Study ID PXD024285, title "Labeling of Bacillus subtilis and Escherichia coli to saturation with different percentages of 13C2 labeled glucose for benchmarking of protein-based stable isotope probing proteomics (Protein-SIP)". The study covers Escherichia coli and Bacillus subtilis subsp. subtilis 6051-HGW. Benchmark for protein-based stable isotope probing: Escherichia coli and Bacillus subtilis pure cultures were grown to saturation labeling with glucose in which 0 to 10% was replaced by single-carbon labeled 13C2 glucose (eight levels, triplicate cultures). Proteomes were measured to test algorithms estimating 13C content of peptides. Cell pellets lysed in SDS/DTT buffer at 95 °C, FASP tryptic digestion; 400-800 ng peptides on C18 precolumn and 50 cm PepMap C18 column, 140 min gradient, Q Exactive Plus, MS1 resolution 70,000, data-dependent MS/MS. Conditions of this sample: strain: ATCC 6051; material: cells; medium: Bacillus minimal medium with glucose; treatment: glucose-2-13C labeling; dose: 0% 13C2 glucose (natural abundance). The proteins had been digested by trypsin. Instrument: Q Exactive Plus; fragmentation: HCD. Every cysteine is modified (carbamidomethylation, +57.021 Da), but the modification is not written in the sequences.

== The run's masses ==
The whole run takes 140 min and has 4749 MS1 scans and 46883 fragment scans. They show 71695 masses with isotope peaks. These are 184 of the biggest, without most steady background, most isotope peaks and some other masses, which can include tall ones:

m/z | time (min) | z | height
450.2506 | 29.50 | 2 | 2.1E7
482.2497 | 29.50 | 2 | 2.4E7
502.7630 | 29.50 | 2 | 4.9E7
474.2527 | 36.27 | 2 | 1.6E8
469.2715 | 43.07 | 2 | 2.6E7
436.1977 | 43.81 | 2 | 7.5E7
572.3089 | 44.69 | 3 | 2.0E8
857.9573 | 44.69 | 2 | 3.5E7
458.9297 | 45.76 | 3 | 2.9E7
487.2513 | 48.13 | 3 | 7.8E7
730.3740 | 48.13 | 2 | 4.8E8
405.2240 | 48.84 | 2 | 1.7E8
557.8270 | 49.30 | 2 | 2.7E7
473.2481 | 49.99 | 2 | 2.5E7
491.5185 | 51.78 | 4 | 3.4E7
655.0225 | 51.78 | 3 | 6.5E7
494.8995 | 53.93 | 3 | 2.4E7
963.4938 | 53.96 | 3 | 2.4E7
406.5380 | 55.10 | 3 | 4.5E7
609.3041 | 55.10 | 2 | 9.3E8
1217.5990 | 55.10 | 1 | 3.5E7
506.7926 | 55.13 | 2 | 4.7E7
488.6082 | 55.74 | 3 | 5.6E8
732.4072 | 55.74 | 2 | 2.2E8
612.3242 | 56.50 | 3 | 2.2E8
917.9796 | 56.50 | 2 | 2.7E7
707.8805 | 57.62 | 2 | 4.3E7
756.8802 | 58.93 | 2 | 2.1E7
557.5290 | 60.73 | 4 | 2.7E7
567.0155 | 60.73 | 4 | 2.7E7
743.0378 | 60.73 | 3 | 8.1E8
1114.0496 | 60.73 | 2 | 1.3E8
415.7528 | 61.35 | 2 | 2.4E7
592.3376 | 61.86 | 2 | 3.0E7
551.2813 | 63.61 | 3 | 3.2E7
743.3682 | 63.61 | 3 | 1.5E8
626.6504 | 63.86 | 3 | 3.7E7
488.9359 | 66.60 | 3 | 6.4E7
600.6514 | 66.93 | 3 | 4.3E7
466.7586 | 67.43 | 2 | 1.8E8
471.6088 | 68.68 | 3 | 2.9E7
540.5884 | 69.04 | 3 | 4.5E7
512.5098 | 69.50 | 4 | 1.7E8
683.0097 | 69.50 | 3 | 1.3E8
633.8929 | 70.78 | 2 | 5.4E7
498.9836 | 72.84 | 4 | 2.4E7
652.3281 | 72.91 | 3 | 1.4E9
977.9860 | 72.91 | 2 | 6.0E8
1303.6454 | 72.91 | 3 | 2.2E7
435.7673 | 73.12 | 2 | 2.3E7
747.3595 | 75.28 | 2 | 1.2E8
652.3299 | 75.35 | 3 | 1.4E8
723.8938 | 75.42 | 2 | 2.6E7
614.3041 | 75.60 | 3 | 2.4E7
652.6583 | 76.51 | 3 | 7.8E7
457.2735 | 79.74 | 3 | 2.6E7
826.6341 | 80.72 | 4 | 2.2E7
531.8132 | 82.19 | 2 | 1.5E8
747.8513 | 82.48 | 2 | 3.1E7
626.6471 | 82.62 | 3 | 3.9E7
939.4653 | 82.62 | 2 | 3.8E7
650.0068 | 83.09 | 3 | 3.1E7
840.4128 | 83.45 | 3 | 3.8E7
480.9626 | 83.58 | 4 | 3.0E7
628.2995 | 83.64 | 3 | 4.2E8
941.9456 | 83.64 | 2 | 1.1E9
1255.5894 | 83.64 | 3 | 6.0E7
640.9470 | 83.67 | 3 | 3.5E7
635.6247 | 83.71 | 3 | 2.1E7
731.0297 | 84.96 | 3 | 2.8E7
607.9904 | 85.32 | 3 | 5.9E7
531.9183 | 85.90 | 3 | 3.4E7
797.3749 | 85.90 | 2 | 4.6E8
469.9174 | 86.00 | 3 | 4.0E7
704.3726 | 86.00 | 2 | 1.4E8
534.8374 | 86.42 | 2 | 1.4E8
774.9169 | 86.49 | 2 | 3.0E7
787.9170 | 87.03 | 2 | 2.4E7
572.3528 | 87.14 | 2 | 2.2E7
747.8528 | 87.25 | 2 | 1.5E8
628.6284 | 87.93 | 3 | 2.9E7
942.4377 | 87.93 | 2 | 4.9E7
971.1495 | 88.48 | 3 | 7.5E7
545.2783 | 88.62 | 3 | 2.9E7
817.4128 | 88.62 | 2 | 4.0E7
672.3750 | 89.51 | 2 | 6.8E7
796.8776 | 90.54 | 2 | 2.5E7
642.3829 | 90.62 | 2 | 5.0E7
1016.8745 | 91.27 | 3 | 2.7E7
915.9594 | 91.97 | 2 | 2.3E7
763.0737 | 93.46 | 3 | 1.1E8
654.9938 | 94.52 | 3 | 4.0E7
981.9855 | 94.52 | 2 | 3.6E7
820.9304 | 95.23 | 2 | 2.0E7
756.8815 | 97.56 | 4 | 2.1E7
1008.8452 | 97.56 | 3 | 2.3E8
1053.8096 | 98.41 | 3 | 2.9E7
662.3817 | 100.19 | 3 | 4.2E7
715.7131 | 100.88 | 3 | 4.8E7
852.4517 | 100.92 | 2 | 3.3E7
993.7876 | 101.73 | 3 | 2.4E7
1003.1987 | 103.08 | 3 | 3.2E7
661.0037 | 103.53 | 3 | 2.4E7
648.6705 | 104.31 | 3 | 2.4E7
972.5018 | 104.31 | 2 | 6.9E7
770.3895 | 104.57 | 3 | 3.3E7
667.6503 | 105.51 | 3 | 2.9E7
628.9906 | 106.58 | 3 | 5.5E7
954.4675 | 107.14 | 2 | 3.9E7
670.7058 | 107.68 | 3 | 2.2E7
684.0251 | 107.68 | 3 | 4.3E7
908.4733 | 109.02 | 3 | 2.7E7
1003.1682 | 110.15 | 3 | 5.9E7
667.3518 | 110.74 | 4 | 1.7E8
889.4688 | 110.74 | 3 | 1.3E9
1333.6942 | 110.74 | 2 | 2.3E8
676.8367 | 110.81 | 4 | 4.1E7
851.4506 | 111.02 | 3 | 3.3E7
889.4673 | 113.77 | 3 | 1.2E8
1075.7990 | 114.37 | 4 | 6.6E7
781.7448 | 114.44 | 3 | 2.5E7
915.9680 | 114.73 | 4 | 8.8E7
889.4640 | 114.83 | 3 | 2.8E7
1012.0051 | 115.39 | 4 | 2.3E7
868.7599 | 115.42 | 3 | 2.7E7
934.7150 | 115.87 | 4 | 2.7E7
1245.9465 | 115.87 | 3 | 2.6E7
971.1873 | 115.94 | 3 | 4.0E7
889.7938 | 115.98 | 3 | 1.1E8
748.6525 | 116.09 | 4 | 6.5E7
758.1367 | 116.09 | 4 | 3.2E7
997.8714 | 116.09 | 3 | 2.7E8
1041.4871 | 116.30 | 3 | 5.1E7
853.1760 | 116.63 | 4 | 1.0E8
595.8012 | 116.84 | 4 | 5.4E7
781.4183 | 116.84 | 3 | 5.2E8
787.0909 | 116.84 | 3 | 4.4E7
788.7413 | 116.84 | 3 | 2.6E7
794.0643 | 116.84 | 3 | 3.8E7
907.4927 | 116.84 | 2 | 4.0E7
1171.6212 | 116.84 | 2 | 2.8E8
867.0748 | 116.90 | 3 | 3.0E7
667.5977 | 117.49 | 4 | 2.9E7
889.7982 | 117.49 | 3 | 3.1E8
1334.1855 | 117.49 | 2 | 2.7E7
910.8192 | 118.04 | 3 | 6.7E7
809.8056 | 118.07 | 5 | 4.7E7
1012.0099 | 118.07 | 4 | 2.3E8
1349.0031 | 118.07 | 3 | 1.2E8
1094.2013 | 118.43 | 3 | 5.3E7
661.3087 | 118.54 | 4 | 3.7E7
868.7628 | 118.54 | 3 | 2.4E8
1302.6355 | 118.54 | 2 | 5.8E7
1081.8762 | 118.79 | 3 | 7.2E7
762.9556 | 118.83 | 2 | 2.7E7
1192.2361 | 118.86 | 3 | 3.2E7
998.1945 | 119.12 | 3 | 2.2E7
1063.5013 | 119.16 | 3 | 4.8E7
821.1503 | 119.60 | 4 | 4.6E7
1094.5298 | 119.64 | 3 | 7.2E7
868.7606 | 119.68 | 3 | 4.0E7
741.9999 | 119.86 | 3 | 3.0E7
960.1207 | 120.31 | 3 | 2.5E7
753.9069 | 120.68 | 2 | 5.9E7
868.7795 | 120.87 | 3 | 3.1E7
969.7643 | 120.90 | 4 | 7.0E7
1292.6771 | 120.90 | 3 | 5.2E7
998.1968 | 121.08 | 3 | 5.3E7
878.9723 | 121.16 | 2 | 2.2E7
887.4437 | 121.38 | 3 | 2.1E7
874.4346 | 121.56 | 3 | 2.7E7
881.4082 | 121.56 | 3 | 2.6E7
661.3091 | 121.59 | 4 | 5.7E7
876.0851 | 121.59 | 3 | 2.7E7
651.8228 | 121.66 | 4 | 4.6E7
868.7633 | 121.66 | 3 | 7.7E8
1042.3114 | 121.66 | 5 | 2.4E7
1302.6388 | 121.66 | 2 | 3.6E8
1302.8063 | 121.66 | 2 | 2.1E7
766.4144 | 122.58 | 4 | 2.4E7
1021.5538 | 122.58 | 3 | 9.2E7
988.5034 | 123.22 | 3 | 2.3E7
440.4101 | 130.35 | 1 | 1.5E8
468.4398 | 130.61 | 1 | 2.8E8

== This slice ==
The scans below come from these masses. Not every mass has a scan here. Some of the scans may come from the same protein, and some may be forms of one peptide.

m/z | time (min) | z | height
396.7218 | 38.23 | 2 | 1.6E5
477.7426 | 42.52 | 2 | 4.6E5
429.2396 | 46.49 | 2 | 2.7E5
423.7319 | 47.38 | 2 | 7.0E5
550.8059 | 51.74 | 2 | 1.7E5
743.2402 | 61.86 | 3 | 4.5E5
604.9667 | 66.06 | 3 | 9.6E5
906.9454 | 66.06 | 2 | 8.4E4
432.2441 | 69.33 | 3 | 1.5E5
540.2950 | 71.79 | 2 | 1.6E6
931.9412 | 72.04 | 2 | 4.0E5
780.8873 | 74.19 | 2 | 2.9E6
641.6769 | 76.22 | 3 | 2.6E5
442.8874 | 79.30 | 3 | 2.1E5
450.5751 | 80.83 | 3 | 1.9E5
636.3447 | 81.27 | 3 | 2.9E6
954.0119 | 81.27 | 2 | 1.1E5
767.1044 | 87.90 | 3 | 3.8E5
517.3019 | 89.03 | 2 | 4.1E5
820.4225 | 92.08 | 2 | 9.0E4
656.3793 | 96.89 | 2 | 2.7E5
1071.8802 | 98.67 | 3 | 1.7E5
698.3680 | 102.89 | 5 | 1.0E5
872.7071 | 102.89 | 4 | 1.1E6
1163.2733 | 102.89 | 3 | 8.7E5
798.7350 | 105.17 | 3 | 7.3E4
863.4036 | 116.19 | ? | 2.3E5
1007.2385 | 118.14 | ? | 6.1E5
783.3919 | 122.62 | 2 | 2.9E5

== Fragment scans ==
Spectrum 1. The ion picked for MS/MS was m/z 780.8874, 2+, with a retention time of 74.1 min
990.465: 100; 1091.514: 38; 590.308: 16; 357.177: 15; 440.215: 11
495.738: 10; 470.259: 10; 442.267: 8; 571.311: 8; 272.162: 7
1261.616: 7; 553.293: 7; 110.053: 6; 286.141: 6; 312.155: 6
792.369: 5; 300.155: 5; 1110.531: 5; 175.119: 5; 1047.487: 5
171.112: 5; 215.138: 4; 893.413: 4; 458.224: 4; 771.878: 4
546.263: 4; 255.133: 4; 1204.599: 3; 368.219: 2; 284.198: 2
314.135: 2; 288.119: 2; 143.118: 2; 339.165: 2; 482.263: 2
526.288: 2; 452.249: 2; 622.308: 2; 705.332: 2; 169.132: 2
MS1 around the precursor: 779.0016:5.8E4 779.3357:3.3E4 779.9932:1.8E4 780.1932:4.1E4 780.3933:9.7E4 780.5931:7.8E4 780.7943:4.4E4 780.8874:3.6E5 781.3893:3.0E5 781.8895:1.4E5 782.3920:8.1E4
Sequences that fit:
  ADLGLTPTSDGNMIR (confident)
Protein: Ribosome-recycling factor (frr, P81101)
Fragment ions: 143.118: internal LG-CO, 171.112: internal LG, 175.119: y1, 215.138: internal LT, 272.162: a3, 284.198: internal LGL, 286.141: internal DLG, 300.155: b3, 339.165: b4-H2O, 357.177: b4, 442.267: a5, 452.249: b5-H2O, 470.259: b5, 495.738: y9++, 546.263: y10++, 553.293: b6-H2O, 571.311: b6, 590.308: y5, 622.308: y12-H2O++, 705.332: y6, 771.878: p-H2O++, 792.369: y7, 893.413: y8, 990.465: y9, 1091.514: y10, 1204.599: y11, 1261.616: y12

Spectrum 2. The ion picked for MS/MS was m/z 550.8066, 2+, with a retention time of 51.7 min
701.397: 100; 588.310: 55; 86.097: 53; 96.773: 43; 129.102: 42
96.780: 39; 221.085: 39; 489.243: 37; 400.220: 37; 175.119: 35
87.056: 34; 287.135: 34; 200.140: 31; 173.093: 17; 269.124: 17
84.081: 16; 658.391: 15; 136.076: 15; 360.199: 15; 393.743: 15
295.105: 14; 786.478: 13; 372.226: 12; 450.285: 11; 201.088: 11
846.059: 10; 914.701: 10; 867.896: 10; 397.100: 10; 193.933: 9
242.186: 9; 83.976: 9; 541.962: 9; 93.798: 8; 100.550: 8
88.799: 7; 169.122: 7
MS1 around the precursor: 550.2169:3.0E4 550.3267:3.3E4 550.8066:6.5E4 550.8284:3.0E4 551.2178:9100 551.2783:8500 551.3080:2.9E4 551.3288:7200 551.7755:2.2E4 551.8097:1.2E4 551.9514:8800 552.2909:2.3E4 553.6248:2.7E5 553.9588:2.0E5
Sequences that fit:
  ATNILVEGQR (confident)
Protein: Uncharacterized metallophosphoesterase-like protein YydB (yydB, Q45600)
Fragment ions: 86.097: imm(L/I), 87.056: imm(N), 173.093: b2, 175.119: y1, 269.124: b3-H2O, 287.135: b3, 360.199: y3, 372.226: a4, 400.220: b4, 489.243: y4, 588.310: y5, 701.397: y6

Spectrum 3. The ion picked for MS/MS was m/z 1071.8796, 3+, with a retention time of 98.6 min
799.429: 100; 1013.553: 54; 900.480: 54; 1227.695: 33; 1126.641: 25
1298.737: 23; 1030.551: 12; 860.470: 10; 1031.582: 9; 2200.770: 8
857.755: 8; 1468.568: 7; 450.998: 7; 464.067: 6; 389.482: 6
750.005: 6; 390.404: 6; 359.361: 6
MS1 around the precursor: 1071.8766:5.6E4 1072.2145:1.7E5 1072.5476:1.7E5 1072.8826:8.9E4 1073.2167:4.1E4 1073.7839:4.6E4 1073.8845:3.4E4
Sequences that fit:
  LVDKFEQAVNDGDQDQIATLLTPVNDNLK (probable)
Protein: Uncharacterized membrane protein YvbJ (yvbJ, O32247)
Fragment ions: 799.429: y7, 900.480: y8, 1013.553: y9, 1030.551: b9, 1126.641: y10, 1227.695: y11, 1298.737: y12

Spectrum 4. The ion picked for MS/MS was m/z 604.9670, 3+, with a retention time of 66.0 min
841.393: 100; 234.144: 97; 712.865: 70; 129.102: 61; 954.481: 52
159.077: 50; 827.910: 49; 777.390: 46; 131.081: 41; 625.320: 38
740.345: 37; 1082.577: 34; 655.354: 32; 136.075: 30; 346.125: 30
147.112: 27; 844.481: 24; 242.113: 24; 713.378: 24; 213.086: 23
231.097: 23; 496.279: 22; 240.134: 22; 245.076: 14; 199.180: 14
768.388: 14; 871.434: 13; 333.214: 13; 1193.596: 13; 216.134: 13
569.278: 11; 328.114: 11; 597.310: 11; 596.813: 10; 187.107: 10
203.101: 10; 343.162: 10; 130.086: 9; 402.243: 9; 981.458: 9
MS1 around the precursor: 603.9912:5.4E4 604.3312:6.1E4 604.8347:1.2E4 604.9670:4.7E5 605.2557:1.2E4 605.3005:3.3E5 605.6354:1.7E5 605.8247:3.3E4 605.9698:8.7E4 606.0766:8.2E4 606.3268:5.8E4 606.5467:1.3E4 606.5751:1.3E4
Sequences that fit:
  ASTEDVQKLTDEYVSK (confident)
Protein: Ribosome-recycling factor (frr, P81101)
Fragment ions: 129.102: y1-H2O, 130.086: y1-NH3, 131.081: a2, 136.075: imm(Y), 147.112: y1, 159.077: b2, 187.107: internal VS, 203.101: internal TE-CO, 213.086: internal TE-H2O, 216.134: y2-H2O, 231.097: internal TE, 234.144: y2, 242.113: b3-H2O, 245.076: internal ED, 328.114: internal TED-H2O, 333.214: y3, 343.162: internal DVQ, 346.125: internal TED, 496.279: y4, 596.813: y10-H2O++, 597.310: y10-NH3++, 625.320: y5, 655.354: y11++, 712.865: y12++, 740.345: y6, 768.388: y13-H2O++, 777.390: y13++, 827.910: y14++, 841.393: y7, 871.434: y15++, 954.481: y8, 1082.577: y9, 1193.596: y10-NH3

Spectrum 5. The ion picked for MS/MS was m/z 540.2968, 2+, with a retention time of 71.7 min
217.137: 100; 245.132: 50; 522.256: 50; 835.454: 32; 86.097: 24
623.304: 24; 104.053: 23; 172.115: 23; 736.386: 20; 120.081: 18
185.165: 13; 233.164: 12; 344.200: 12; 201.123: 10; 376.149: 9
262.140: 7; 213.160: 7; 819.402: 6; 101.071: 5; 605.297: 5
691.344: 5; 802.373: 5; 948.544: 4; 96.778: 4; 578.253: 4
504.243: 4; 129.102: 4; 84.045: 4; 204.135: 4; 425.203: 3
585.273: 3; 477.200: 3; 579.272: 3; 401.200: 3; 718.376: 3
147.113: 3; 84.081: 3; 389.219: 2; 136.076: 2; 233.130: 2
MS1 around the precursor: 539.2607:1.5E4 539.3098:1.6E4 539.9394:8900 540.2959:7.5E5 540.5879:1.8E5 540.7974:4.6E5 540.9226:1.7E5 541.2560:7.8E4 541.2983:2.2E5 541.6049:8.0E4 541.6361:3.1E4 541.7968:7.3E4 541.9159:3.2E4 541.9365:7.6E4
Sequences that fit:
  MLVITPYDK (probable)
Protein: Ribosome-recycling factor (frr, P81101)
Fragment ions: 84.081: imm(K-NH3), 86.097: imm(L/I), 104.053: imm(M), 129.102: y1-H2O, 136.076: imm(Y), 147.113: y1, 185.165: internal LV-CO, 213.160: internal LV, 217.137: a2, 245.132: b2, 262.140: y2, 344.200: b3, 376.149: internal PYD, 425.203: y3, 477.200: internal TPYD, 504.243: y4-H2O, 522.256: y4, 605.297: y5-H2O, 623.304: y5, 718.376: y6-H2O, 736.386: y6, 835.454: y7, 948.544: y8

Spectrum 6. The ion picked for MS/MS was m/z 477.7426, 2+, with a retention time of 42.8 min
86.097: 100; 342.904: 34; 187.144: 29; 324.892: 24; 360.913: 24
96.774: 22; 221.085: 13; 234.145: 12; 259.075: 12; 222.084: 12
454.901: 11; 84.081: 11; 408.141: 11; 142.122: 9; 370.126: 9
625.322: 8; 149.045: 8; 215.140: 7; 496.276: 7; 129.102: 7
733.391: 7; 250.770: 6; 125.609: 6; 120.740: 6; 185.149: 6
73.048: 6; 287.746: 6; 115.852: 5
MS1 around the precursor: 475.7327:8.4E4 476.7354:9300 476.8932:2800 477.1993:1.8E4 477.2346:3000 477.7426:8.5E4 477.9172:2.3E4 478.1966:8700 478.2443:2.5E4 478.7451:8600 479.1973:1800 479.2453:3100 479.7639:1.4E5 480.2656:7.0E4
Against scan 4, the neutral mass is about 858.41 Da lighter. Shared peaks include scan 4's y2, y4 and y5.
Sequences that fit:
  LTDEYVSK (confident)
Protein: Ribosome-recycling factor (frr, P81101)
Fragment ions: 84.081: imm(K-NH3), 86.097: imm(L/I), 129.102: y1-H2O, 187.144: a2, 215.140: b2, 234.145: y2, 408.141: internal DEY, 496.276: y4, 625.322: y5

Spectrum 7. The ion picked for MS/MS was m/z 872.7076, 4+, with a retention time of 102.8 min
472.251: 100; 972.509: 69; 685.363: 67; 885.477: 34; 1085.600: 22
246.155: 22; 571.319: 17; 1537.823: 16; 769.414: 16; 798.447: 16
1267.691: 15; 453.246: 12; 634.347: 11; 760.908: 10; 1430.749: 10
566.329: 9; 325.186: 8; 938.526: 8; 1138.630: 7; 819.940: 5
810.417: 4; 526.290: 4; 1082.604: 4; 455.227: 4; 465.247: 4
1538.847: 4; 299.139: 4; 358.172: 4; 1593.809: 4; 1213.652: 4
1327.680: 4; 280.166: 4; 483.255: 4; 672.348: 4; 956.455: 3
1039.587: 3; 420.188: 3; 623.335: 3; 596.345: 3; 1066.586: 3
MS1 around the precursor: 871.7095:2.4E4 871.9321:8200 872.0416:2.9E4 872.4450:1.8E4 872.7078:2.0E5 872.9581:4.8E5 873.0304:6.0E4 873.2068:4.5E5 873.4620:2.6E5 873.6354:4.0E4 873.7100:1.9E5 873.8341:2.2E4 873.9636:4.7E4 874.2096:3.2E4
Sequences that fit:
  ANPSLLDKVTVEYYGAQTPLNQLSSINVPEAR (confident)
Protein: Ribosome-recycling factor (frr, P81101)
Fragment ions: 246.155: y2, 325.186: internal PLN, 358.172: y3-NH3, 420.188: internal YGAQ, 453.246: internal PLNQ, 455.227: y4-NH3, 465.247: b5-H2O, 472.251: y4, 483.255: b5, 566.329: internal PLNQL, 571.319: y5, 596.345: b6, 634.347: b12++, 685.363: y6, 760.908: y14-NH3++, 769.414: y14++, 798.447: y7, 819.940: y15++, 885.477: y8, 938.526: b9, 972.509: y9, 1039.587: b10, 1085.600: y10, 1138.630: b11, 1213.652: y11, 1267.691: b12, 1327.680: y12, 1430.749: b13, 1537.823: y14, 1593.809: b14

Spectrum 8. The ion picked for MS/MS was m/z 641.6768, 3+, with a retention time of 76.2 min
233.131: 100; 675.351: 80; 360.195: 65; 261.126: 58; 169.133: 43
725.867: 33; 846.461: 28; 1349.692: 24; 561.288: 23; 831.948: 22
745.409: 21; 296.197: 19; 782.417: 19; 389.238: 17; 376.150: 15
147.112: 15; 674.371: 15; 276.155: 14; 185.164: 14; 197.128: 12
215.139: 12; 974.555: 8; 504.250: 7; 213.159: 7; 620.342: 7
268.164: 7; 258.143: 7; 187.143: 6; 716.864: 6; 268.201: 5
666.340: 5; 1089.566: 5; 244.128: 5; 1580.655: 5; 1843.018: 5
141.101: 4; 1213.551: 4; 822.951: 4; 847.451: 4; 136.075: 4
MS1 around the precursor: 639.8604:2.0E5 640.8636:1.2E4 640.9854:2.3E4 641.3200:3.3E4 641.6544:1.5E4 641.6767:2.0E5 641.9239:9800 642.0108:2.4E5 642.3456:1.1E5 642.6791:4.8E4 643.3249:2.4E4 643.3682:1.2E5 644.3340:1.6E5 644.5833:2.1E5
Sequences that fit:
  M(ox)LVITPYDKTAIGDIEK (confident)
Protein: Ribosome-recycling factor (frr, P81101)
Fragment ions: 136.075: imm(Y), 147.112: y1, 185.164: internal LV-CO, 187.143: internal IT-CO, 197.128: b2-CH4SO, 213.159: internal LV, 215.139: internal IT, 233.131: a2, 244.128: internal DK, 258.143: y2-H2O, 261.126: b2, 276.155: y2, 296.197: b3-CH4SO, 360.195: b3, 376.150: internal PYD, 389.238: y3, 561.288: y5, 620.342: p-CH4SO+++, 666.340: y12-H2O++, 674.371: y6, 675.351: y12++, 716.864: y13-H2O++, 725.867: y13++, 745.409: y7, 782.417: y14++, 822.951: y15-H2O++, 831.948: y15++, 846.461: y8, 974.555: y9, 1089.566: y10, 1349.692: y12

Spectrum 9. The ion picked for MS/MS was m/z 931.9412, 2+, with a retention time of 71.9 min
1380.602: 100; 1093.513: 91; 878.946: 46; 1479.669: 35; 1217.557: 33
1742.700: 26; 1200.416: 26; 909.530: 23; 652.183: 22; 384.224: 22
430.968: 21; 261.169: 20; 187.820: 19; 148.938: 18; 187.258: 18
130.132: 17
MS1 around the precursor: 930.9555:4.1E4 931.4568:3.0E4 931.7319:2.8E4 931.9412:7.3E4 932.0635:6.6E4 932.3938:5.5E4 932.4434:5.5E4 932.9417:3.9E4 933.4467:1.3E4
Sequences that fit:
  IAAQVGDDPCCVYIGPK (possible)
Protein: 6-phosphogluconate dehydrogenase, NAD(+)-dependent, decarboxylating (gntZ, P12013), if the peptide is right
Fragment ions: 384.224: b4, 1093.513: y9, 1380.602: y12, 1479.669: y13

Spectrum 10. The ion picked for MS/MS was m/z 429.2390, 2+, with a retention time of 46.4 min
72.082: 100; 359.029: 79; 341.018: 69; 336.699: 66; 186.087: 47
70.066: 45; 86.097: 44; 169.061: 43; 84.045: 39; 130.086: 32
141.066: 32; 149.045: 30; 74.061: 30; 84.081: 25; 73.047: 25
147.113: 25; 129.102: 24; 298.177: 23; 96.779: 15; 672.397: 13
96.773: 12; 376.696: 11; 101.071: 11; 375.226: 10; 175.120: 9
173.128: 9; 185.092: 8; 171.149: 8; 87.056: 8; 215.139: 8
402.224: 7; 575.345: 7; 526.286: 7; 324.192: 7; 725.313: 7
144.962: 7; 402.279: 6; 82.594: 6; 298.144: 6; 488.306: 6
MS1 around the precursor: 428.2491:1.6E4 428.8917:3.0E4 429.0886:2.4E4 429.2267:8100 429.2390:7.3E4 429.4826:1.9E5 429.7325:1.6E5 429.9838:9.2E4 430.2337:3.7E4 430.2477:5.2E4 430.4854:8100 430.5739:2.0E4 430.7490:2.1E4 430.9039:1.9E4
Sequences that fit:
  ANPSLLDK (confident)
Protein: Ribosome-recycling factor (frr, P81101)
Fragment ions: 70.066: imm(P), 84.081: imm(K-NH3), 86.097: imm(L/I), 87.056: imm(N), 129.102: y1-H2O, 130.086: y1-NH3, 147.113: y1, 169.061: b2-NH3, 186.087: b2, 298.177: internal PSL, 336.699: y6++, 375.226: y3, 488.306: y4, 526.286: internal PSLLD, 575.345: y5, 672.397: y6

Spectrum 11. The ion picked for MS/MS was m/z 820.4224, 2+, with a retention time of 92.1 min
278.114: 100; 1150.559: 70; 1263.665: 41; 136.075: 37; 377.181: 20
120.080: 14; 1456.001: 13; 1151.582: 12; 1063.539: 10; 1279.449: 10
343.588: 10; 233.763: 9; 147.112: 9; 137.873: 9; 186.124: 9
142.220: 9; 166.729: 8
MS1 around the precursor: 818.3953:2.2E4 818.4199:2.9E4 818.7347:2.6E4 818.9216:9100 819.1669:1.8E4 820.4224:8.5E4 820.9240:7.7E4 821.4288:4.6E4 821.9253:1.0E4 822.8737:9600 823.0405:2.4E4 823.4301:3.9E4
Sequences that fit:
  YNVLSINTCLLSDK (probable)
Protein: Uncharacterized metallophosphoesterase-like protein YydB (yydB, Q45600)
Fragment ions: 136.075: imm(Y), 147.112: y1, 278.114: b2, 377.181: b3, 1063.539: y9, 1150.559: y10, 1263.665: y11

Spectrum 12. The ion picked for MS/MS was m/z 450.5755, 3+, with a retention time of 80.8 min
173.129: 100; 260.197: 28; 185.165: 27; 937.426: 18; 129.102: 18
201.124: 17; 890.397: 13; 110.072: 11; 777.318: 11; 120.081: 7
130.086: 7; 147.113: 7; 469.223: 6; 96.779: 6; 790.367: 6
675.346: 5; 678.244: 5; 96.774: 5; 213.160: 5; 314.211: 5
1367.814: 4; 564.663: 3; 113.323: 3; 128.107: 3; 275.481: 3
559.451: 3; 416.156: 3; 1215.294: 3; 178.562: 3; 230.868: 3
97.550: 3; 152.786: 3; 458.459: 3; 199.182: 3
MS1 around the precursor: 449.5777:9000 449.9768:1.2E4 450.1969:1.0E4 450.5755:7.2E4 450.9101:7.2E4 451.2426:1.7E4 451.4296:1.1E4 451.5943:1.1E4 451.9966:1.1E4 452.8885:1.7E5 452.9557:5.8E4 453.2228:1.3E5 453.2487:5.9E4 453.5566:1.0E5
Sequences that fit:
  SLLVFDHYDLK (confident)
Protein: Uncharacterized membrane protein YvbJ (yvbJ, O32247)
Fragment ions: 110.072: imm(H), 120.081: imm(F), 129.102: y1-H2O, 130.086: y1-NH3, 147.113: y1, 173.129: a2, 185.165: internal LV-CO, 201.124: b2, 213.160: internal LV, 260.197: y2, 314.211: b3, 416.156: internal DHY, 469.223: y7++, 675.346: y5, 790.367: y6

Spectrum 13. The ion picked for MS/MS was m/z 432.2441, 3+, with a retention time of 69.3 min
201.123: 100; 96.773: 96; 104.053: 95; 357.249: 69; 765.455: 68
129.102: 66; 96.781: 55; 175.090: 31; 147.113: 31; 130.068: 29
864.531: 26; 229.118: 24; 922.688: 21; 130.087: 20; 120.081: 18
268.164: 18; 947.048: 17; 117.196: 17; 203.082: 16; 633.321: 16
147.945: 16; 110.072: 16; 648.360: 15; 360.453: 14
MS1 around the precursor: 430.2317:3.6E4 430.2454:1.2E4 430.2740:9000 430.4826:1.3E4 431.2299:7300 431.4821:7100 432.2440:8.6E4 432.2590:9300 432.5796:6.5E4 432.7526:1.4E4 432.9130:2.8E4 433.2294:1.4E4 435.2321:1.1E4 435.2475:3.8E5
Sequences that fit:
  MADIVASHLPLK (probable)
Protein: Lon protease 1 (lon1, P37945)
Fragment ions: 104.053: imm(M), 110.072: imm(H), 129.102: y1-H2O, 130.087: y1-NH3, 147.113: y1, 175.090: a2, 201.123: internal DI-CO, 203.082: b2, 229.118: internal DI, 357.249: y3, 765.455: y7, 864.531: y8

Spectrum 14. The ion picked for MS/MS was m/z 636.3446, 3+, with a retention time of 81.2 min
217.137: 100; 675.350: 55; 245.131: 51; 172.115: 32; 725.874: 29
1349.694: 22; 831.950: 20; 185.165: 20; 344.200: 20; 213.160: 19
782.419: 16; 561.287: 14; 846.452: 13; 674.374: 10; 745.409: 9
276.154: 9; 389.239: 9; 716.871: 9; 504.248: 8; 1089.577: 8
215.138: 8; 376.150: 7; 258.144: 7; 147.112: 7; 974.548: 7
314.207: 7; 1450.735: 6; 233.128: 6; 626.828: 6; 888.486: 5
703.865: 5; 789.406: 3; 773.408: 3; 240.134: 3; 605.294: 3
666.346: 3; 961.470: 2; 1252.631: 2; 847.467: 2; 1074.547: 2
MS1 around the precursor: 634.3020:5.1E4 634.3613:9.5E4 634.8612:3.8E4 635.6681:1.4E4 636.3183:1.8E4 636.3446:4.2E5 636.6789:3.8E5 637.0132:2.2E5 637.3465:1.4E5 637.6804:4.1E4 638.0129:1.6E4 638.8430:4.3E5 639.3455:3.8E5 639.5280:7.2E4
Against scan 8, this peptide measures about 16.00 Da lighter. Shared peaks include scan 8's y8, y9, y10, y12, y12++, y13++, y14++ and y15++. Moved by the same mass: that scan's b2 to 245.131, b3 to 344.200.
Sequences that fit:
  MLVITPYDKTAIGDIEK (confident)
Protein: Ribosome-recycling factor (frr, P81101)
Fragment ions: 147.112: y1, 185.165: internal LV-CO, 213.160: internal LV, 215.138: internal IT, 217.137: a2, 245.131: b2, 258.144: y2-H2O, 276.154: y2, 314.207: internal VIT, 344.200: b3, 376.150: internal PYD, 389.239: y3, 504.248: internal PYDK, 561.287: y5, 605.294: internal PYDKT, 626.828: y11++, 666.346: y12-H2O++, 674.374: y6, 675.350: y12++, 716.871: y13-H2O++, 725.874: y13++, 745.409: y7, 773.408: y14-H2O++, 782.419: y14++, 831.950: y15++, 846.452: y8, 888.486: y16++, 974.548: y9, 1089.577: y10, 1252.631: y11, 1349.694: y12, 1450.735: y13

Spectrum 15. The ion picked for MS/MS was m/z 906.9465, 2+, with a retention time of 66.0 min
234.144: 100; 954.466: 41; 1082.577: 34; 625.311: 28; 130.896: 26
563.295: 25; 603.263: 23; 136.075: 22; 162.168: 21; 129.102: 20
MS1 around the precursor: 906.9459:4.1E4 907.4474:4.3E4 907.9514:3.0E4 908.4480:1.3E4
Same neutral mass as scan 4, at another charge and at about the same time. Shared peaks include that scan's y2, y5, y8 and y9.
Sequences that fit:
  ASTEDVQKLTDEYVSK (probable)
Protein: Ribosome-recycling factor (frr, P81101)
Fragment ions: 129.102: y1-H2O, 136.075: imm(Y), 234.144: y2, 603.263: b6, 625.311: y5, 954.466: y8, 1082.577: y9

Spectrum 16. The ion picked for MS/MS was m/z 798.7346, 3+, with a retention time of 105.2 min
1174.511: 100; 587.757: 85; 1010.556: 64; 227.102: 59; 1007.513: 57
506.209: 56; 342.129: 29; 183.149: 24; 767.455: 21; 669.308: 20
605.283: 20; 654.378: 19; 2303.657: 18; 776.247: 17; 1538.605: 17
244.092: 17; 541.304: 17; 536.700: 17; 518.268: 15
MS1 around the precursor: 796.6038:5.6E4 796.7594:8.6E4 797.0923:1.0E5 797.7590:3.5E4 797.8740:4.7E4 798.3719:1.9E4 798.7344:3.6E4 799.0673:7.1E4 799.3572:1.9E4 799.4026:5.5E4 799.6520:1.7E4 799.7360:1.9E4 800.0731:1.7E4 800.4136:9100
Sequences that fit:
  ALVQEILNEPIPEDIDVKDED (probable)
Protein: Uncharacterized protein YoeD (yoeD, O34555)
Fragment ions: 227.102: internal EP, 244.092: internal NE, 342.129: internal PED, 506.209: y4, 541.304: b5, 587.757: y10++, 605.283: y5, 654.378: b6, 669.308: internal PEDIDV, 767.455: b7, 1010.556: b9, 1174.511: y10

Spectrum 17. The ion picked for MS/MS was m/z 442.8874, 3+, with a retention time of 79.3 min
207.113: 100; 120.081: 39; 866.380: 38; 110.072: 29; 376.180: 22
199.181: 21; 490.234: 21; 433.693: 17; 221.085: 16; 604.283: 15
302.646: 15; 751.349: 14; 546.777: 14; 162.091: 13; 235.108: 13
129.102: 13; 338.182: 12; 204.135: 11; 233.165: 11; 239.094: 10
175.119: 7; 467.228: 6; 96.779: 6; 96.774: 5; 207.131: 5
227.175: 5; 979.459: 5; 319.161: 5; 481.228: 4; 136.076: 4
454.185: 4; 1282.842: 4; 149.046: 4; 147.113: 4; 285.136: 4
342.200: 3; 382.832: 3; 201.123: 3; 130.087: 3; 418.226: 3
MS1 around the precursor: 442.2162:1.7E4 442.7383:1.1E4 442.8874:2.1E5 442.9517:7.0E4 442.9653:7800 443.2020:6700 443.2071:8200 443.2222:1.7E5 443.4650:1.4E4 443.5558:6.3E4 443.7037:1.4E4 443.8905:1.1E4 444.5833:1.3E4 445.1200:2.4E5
Sequences that fit:
  SFIIDFHEYR (confident)
Protein: Uncharacterized metallophosphoesterase-like protein YydB (yydB, Q45600)
Fragment ions: 110.072: imm(H), 120.081: imm(F), 136.076: imm(Y), 175.119: y1, 199.181: internal II-CO, 207.113: a2, 227.175: internal II, 235.108: b2, 285.136: internal FH, 302.646: y4++, 338.182: y2, 342.200: internal IID, 376.180: y5++, 433.693: y6++, 467.228: y3, 481.228: y7-H2O++, 490.234: y7++, 546.777: y8++, 604.283: y4, 751.349: y5, 866.380: y6, 979.459: y7

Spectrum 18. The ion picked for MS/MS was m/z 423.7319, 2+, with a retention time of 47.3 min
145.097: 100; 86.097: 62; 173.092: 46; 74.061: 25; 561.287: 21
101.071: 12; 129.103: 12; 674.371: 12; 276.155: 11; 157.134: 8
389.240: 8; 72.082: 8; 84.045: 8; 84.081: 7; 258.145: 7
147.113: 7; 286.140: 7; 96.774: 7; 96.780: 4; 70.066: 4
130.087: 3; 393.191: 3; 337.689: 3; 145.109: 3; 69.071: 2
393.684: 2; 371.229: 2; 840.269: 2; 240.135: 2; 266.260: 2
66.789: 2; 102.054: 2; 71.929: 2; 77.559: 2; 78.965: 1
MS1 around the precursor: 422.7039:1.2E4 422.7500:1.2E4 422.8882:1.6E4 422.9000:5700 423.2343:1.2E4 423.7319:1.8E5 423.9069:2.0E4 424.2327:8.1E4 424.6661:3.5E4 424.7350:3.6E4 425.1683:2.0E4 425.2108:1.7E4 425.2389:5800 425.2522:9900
Against scan 14, this peptide measures about 1060.56 Da lighter. Recurring here: that scan's y1, y2, y3, y5 and y6.
Sequences that fit:
  TAIGDIEK (confident)
Protein: Ribosome-recycling factor (frr, P81101)
Fragment ions: 74.061: a1, 84.045: imm(E-H2O), 84.081: imm(K-NH3), 86.097: imm(L/I), 102.054: imm(E), 129.103: y1-H2O, 130.087: y1-NH3, 145.097: a2, 147.113: y1, 173.092: b2, 258.145: y2-H2O, 276.155: y2, 286.140: internal IGD, 337.689: y6++, 371.229: y3-H2O, 389.240: y3, 561.287: y5, 674.371: y6

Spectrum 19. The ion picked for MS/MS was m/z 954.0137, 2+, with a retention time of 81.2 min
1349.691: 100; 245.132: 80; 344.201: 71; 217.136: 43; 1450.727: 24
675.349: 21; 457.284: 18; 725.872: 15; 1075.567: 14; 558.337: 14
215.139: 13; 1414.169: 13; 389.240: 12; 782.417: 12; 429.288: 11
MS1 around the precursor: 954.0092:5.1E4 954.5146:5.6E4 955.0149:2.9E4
Same neutral mass as scan 14, in a different charge state and at about the same time. Shared peaks include that scan's b2, b3, y3, y12, y12++, y13, y13++ and y14++.
Sequences that fit:
  MLVITPYDKTAIGDIEK (probable)
Protein: Ribosome-recycling factor (frr, P81101)
Fragment ions: 215.139: internal IT, 217.136: a2, 245.132: b2, 344.201: b3, 389.240: y3, 429.288: a4, 457.284: b4, 558.337: b5, 675.349: y12++, 725.872: y13++, 782.417: y14++, 1349.691: y12, 1450.727: y13

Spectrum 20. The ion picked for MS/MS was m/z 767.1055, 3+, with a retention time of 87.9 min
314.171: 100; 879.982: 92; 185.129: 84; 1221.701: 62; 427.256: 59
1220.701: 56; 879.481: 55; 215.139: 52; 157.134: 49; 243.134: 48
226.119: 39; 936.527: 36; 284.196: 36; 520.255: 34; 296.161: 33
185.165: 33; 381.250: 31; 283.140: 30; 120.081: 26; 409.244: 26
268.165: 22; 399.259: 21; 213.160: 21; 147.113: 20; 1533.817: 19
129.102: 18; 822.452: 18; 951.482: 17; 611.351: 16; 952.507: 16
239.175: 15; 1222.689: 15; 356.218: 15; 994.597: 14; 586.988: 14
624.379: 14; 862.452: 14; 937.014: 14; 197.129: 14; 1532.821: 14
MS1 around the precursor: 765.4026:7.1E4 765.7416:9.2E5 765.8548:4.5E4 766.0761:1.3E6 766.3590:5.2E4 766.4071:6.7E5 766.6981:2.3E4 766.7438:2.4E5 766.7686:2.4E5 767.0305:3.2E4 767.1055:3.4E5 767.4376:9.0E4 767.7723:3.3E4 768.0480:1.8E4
Sequences that fit:
  LEALGVQLAGMPGLNGIPHVGKK (possible)
Protein: Nicotinate-nucleotide--dimethylbenzimidazole phosphoribosyltransferase (cobT, Q8X8V0, Escherichia coli), if the peptide is right
Fragment ions: 129.102: y1-H2O, 147.113: y1, 215.139: a2, 243.134: b2, 268.165: internal PGL, 296.161: b3-H2O, 314.171: b3, 399.259: a4, 409.244: b4-H2O, 427.256: b4

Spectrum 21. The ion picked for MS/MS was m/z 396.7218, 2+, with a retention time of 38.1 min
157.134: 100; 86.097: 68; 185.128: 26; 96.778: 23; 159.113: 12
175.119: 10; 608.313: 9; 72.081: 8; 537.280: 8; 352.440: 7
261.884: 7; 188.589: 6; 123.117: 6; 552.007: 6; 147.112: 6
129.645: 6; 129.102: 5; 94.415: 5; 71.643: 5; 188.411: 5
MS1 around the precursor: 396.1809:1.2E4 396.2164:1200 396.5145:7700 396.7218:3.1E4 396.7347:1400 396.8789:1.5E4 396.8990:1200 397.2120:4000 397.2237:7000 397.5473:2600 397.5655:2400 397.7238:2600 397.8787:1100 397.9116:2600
Sequences that fit:
  AIAAYQR (probable)
Protein: Ribosome-recycling factor (frr, P81101) (or a close relative)
Fragment ions: 86.097: imm(L/I), 157.134: a2, 175.119: y1, 185.128: b2, 537.280: y4, 608.313: y5

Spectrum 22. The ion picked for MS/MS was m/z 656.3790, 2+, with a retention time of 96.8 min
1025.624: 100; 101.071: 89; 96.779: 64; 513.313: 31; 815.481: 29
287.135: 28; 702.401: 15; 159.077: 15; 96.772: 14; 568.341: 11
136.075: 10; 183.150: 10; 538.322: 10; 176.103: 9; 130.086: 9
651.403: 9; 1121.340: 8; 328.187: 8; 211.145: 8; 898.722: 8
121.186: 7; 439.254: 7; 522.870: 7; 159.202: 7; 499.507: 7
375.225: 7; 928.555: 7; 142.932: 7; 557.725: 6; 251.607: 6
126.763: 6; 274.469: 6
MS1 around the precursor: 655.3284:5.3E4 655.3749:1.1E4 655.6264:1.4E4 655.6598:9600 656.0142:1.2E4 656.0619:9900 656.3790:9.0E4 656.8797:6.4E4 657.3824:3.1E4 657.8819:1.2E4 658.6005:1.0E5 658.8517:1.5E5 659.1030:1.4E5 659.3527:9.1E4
Sequences that fit:
  TGQPLIDVILDK (confident)
Protein: 6-phosphogluconate dehydrogenase, NAD(+)-dependent, decarboxylating (gntZ, P12013)
Fragment ions: 101.071: imm(Q), 130.086: y1-NH3, 159.077: b2, 183.150: internal PL-CO, 211.145: internal PL, 287.135: b3, 328.187: internal IDV, 375.225: y3, 439.254: internal PLID, 513.313: y9++, 538.322: internal PLIDV, 568.341: y10-H2O++, 651.403: internal PLIDVI, 702.401: y6, 815.481: y7, 928.555: y8, 1025.624: y9

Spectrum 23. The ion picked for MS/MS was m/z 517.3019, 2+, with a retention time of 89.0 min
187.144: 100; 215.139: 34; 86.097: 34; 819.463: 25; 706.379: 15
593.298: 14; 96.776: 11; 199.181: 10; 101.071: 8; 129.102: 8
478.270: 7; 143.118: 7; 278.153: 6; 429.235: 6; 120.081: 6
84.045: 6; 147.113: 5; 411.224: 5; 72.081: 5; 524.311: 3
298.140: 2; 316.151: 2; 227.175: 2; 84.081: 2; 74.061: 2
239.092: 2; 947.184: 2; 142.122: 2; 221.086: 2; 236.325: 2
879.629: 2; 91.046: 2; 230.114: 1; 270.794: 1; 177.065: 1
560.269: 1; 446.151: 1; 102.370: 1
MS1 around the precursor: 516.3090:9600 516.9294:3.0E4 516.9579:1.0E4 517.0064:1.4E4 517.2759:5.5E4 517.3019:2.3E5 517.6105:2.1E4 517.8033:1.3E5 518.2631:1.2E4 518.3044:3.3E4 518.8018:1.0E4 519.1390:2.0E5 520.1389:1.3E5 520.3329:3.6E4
Sequences that fit:
  TLLIDSIMK (confident)
Protein: Uncharacterized metallophosphoesterase-like protein YydB (yydB, Q45600)
Fragment ions: 74.061: a1, 84.081: imm(K-NH3), 86.097: imm(L/I), 129.102: y1-H2O, 147.113: y1, 187.144: a2, 199.181: internal LL-CO, 215.139: b2, 227.175: internal LL, 278.153: y2, 298.140: internal IDS-H2O, 316.151: internal IDS, 429.235: internal LIDS, 478.270: y4, 593.298: y5, 706.379: y6, 819.463: y7

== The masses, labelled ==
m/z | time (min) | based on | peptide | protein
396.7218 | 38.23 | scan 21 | AIAAYQR | frr (or a close relative)
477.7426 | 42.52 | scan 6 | LTDEYVSK | frr
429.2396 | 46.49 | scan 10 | ANPSLLDK | frr
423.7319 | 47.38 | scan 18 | TAIGDIEK | frr
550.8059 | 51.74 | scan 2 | ATNILVEGQR | yydB
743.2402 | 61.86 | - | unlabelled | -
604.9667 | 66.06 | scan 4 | ASTEDVQKLTDEYVSK | frr
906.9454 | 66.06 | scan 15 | ASTEDVQKLTDEYVSK | frr
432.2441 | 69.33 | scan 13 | MADIVASHLPLK | lon1
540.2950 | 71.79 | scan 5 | MLVITPYDK | frr
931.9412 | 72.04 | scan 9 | IAAQVGDDPCCVYIGPK (uncertain) | gntZ, if the peptide is right
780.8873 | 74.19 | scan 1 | ADLGLTPTSDGNMIR | frr
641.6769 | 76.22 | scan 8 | M(ox)LVITPYDKTAIGDIEK | frr
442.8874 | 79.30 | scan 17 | SFIIDFHEYR | yydB
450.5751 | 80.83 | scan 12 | SLLVFDHYDLK | yvbJ
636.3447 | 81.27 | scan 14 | MLVITPYDKTAIGDIEK | frr
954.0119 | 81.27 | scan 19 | MLVITPYDKTAIGDIEK | frr
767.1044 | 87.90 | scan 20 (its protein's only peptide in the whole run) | LEALGVQLAGMPGLNGIPHVGKK (uncertain) | cobT, if the peptide is right (rests on one peptide)
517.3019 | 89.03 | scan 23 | TLLIDSIMK | yydB
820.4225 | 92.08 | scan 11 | YNVLSINTCLLSDK | yydB
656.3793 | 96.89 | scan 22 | TGQPLIDVILDK | gntZ
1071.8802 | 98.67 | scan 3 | LVDKFEQAVNDGDQDQIATLLTPVNDNLK | yvbJ
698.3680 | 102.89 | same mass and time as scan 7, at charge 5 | ANPSLLDKVTVEYYGAQTPLNQLSSINVPEAR | frr
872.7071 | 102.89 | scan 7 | ANPSLLDKVTVEYYGAQTPLNQLSSINVPEAR | frr
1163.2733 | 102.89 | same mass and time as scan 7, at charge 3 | ANPSLLDKVTVEYYGAQTPLNQLSSINVPEAR | frr
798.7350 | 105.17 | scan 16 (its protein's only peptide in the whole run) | ALVQEILNEPIPEDIDVKDED | yoeD (rests on one peptide)
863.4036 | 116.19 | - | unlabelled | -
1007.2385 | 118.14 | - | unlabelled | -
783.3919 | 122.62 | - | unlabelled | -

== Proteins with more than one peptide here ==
- Scans 1, 4, 5, 6, 7, 8, 10, 14, 15, 18, 19 and 21: 9 peptides of Ribosome-recycling factor (frr, P81101). These scans cover residues 16-22, 32-80, 85-99 and 155-170 of its 185 residues. 1 of the peptides could also come from a close relative.
- Scans 2, 11, 17 and 23: 4 peptides of Uncharacterized metallophosphoesterase-like protein YydB (yydB, Q45600). These scans cover residues 94-102, 117-126, 154-167 and 339-348 of its 481 residues.
- Scans 3 and 12: 2 peptides of Uncharacterized membrane protein YvbJ (yvbJ, O32247). These scans cover residues 84-112 and 157-167 of its 605 residues.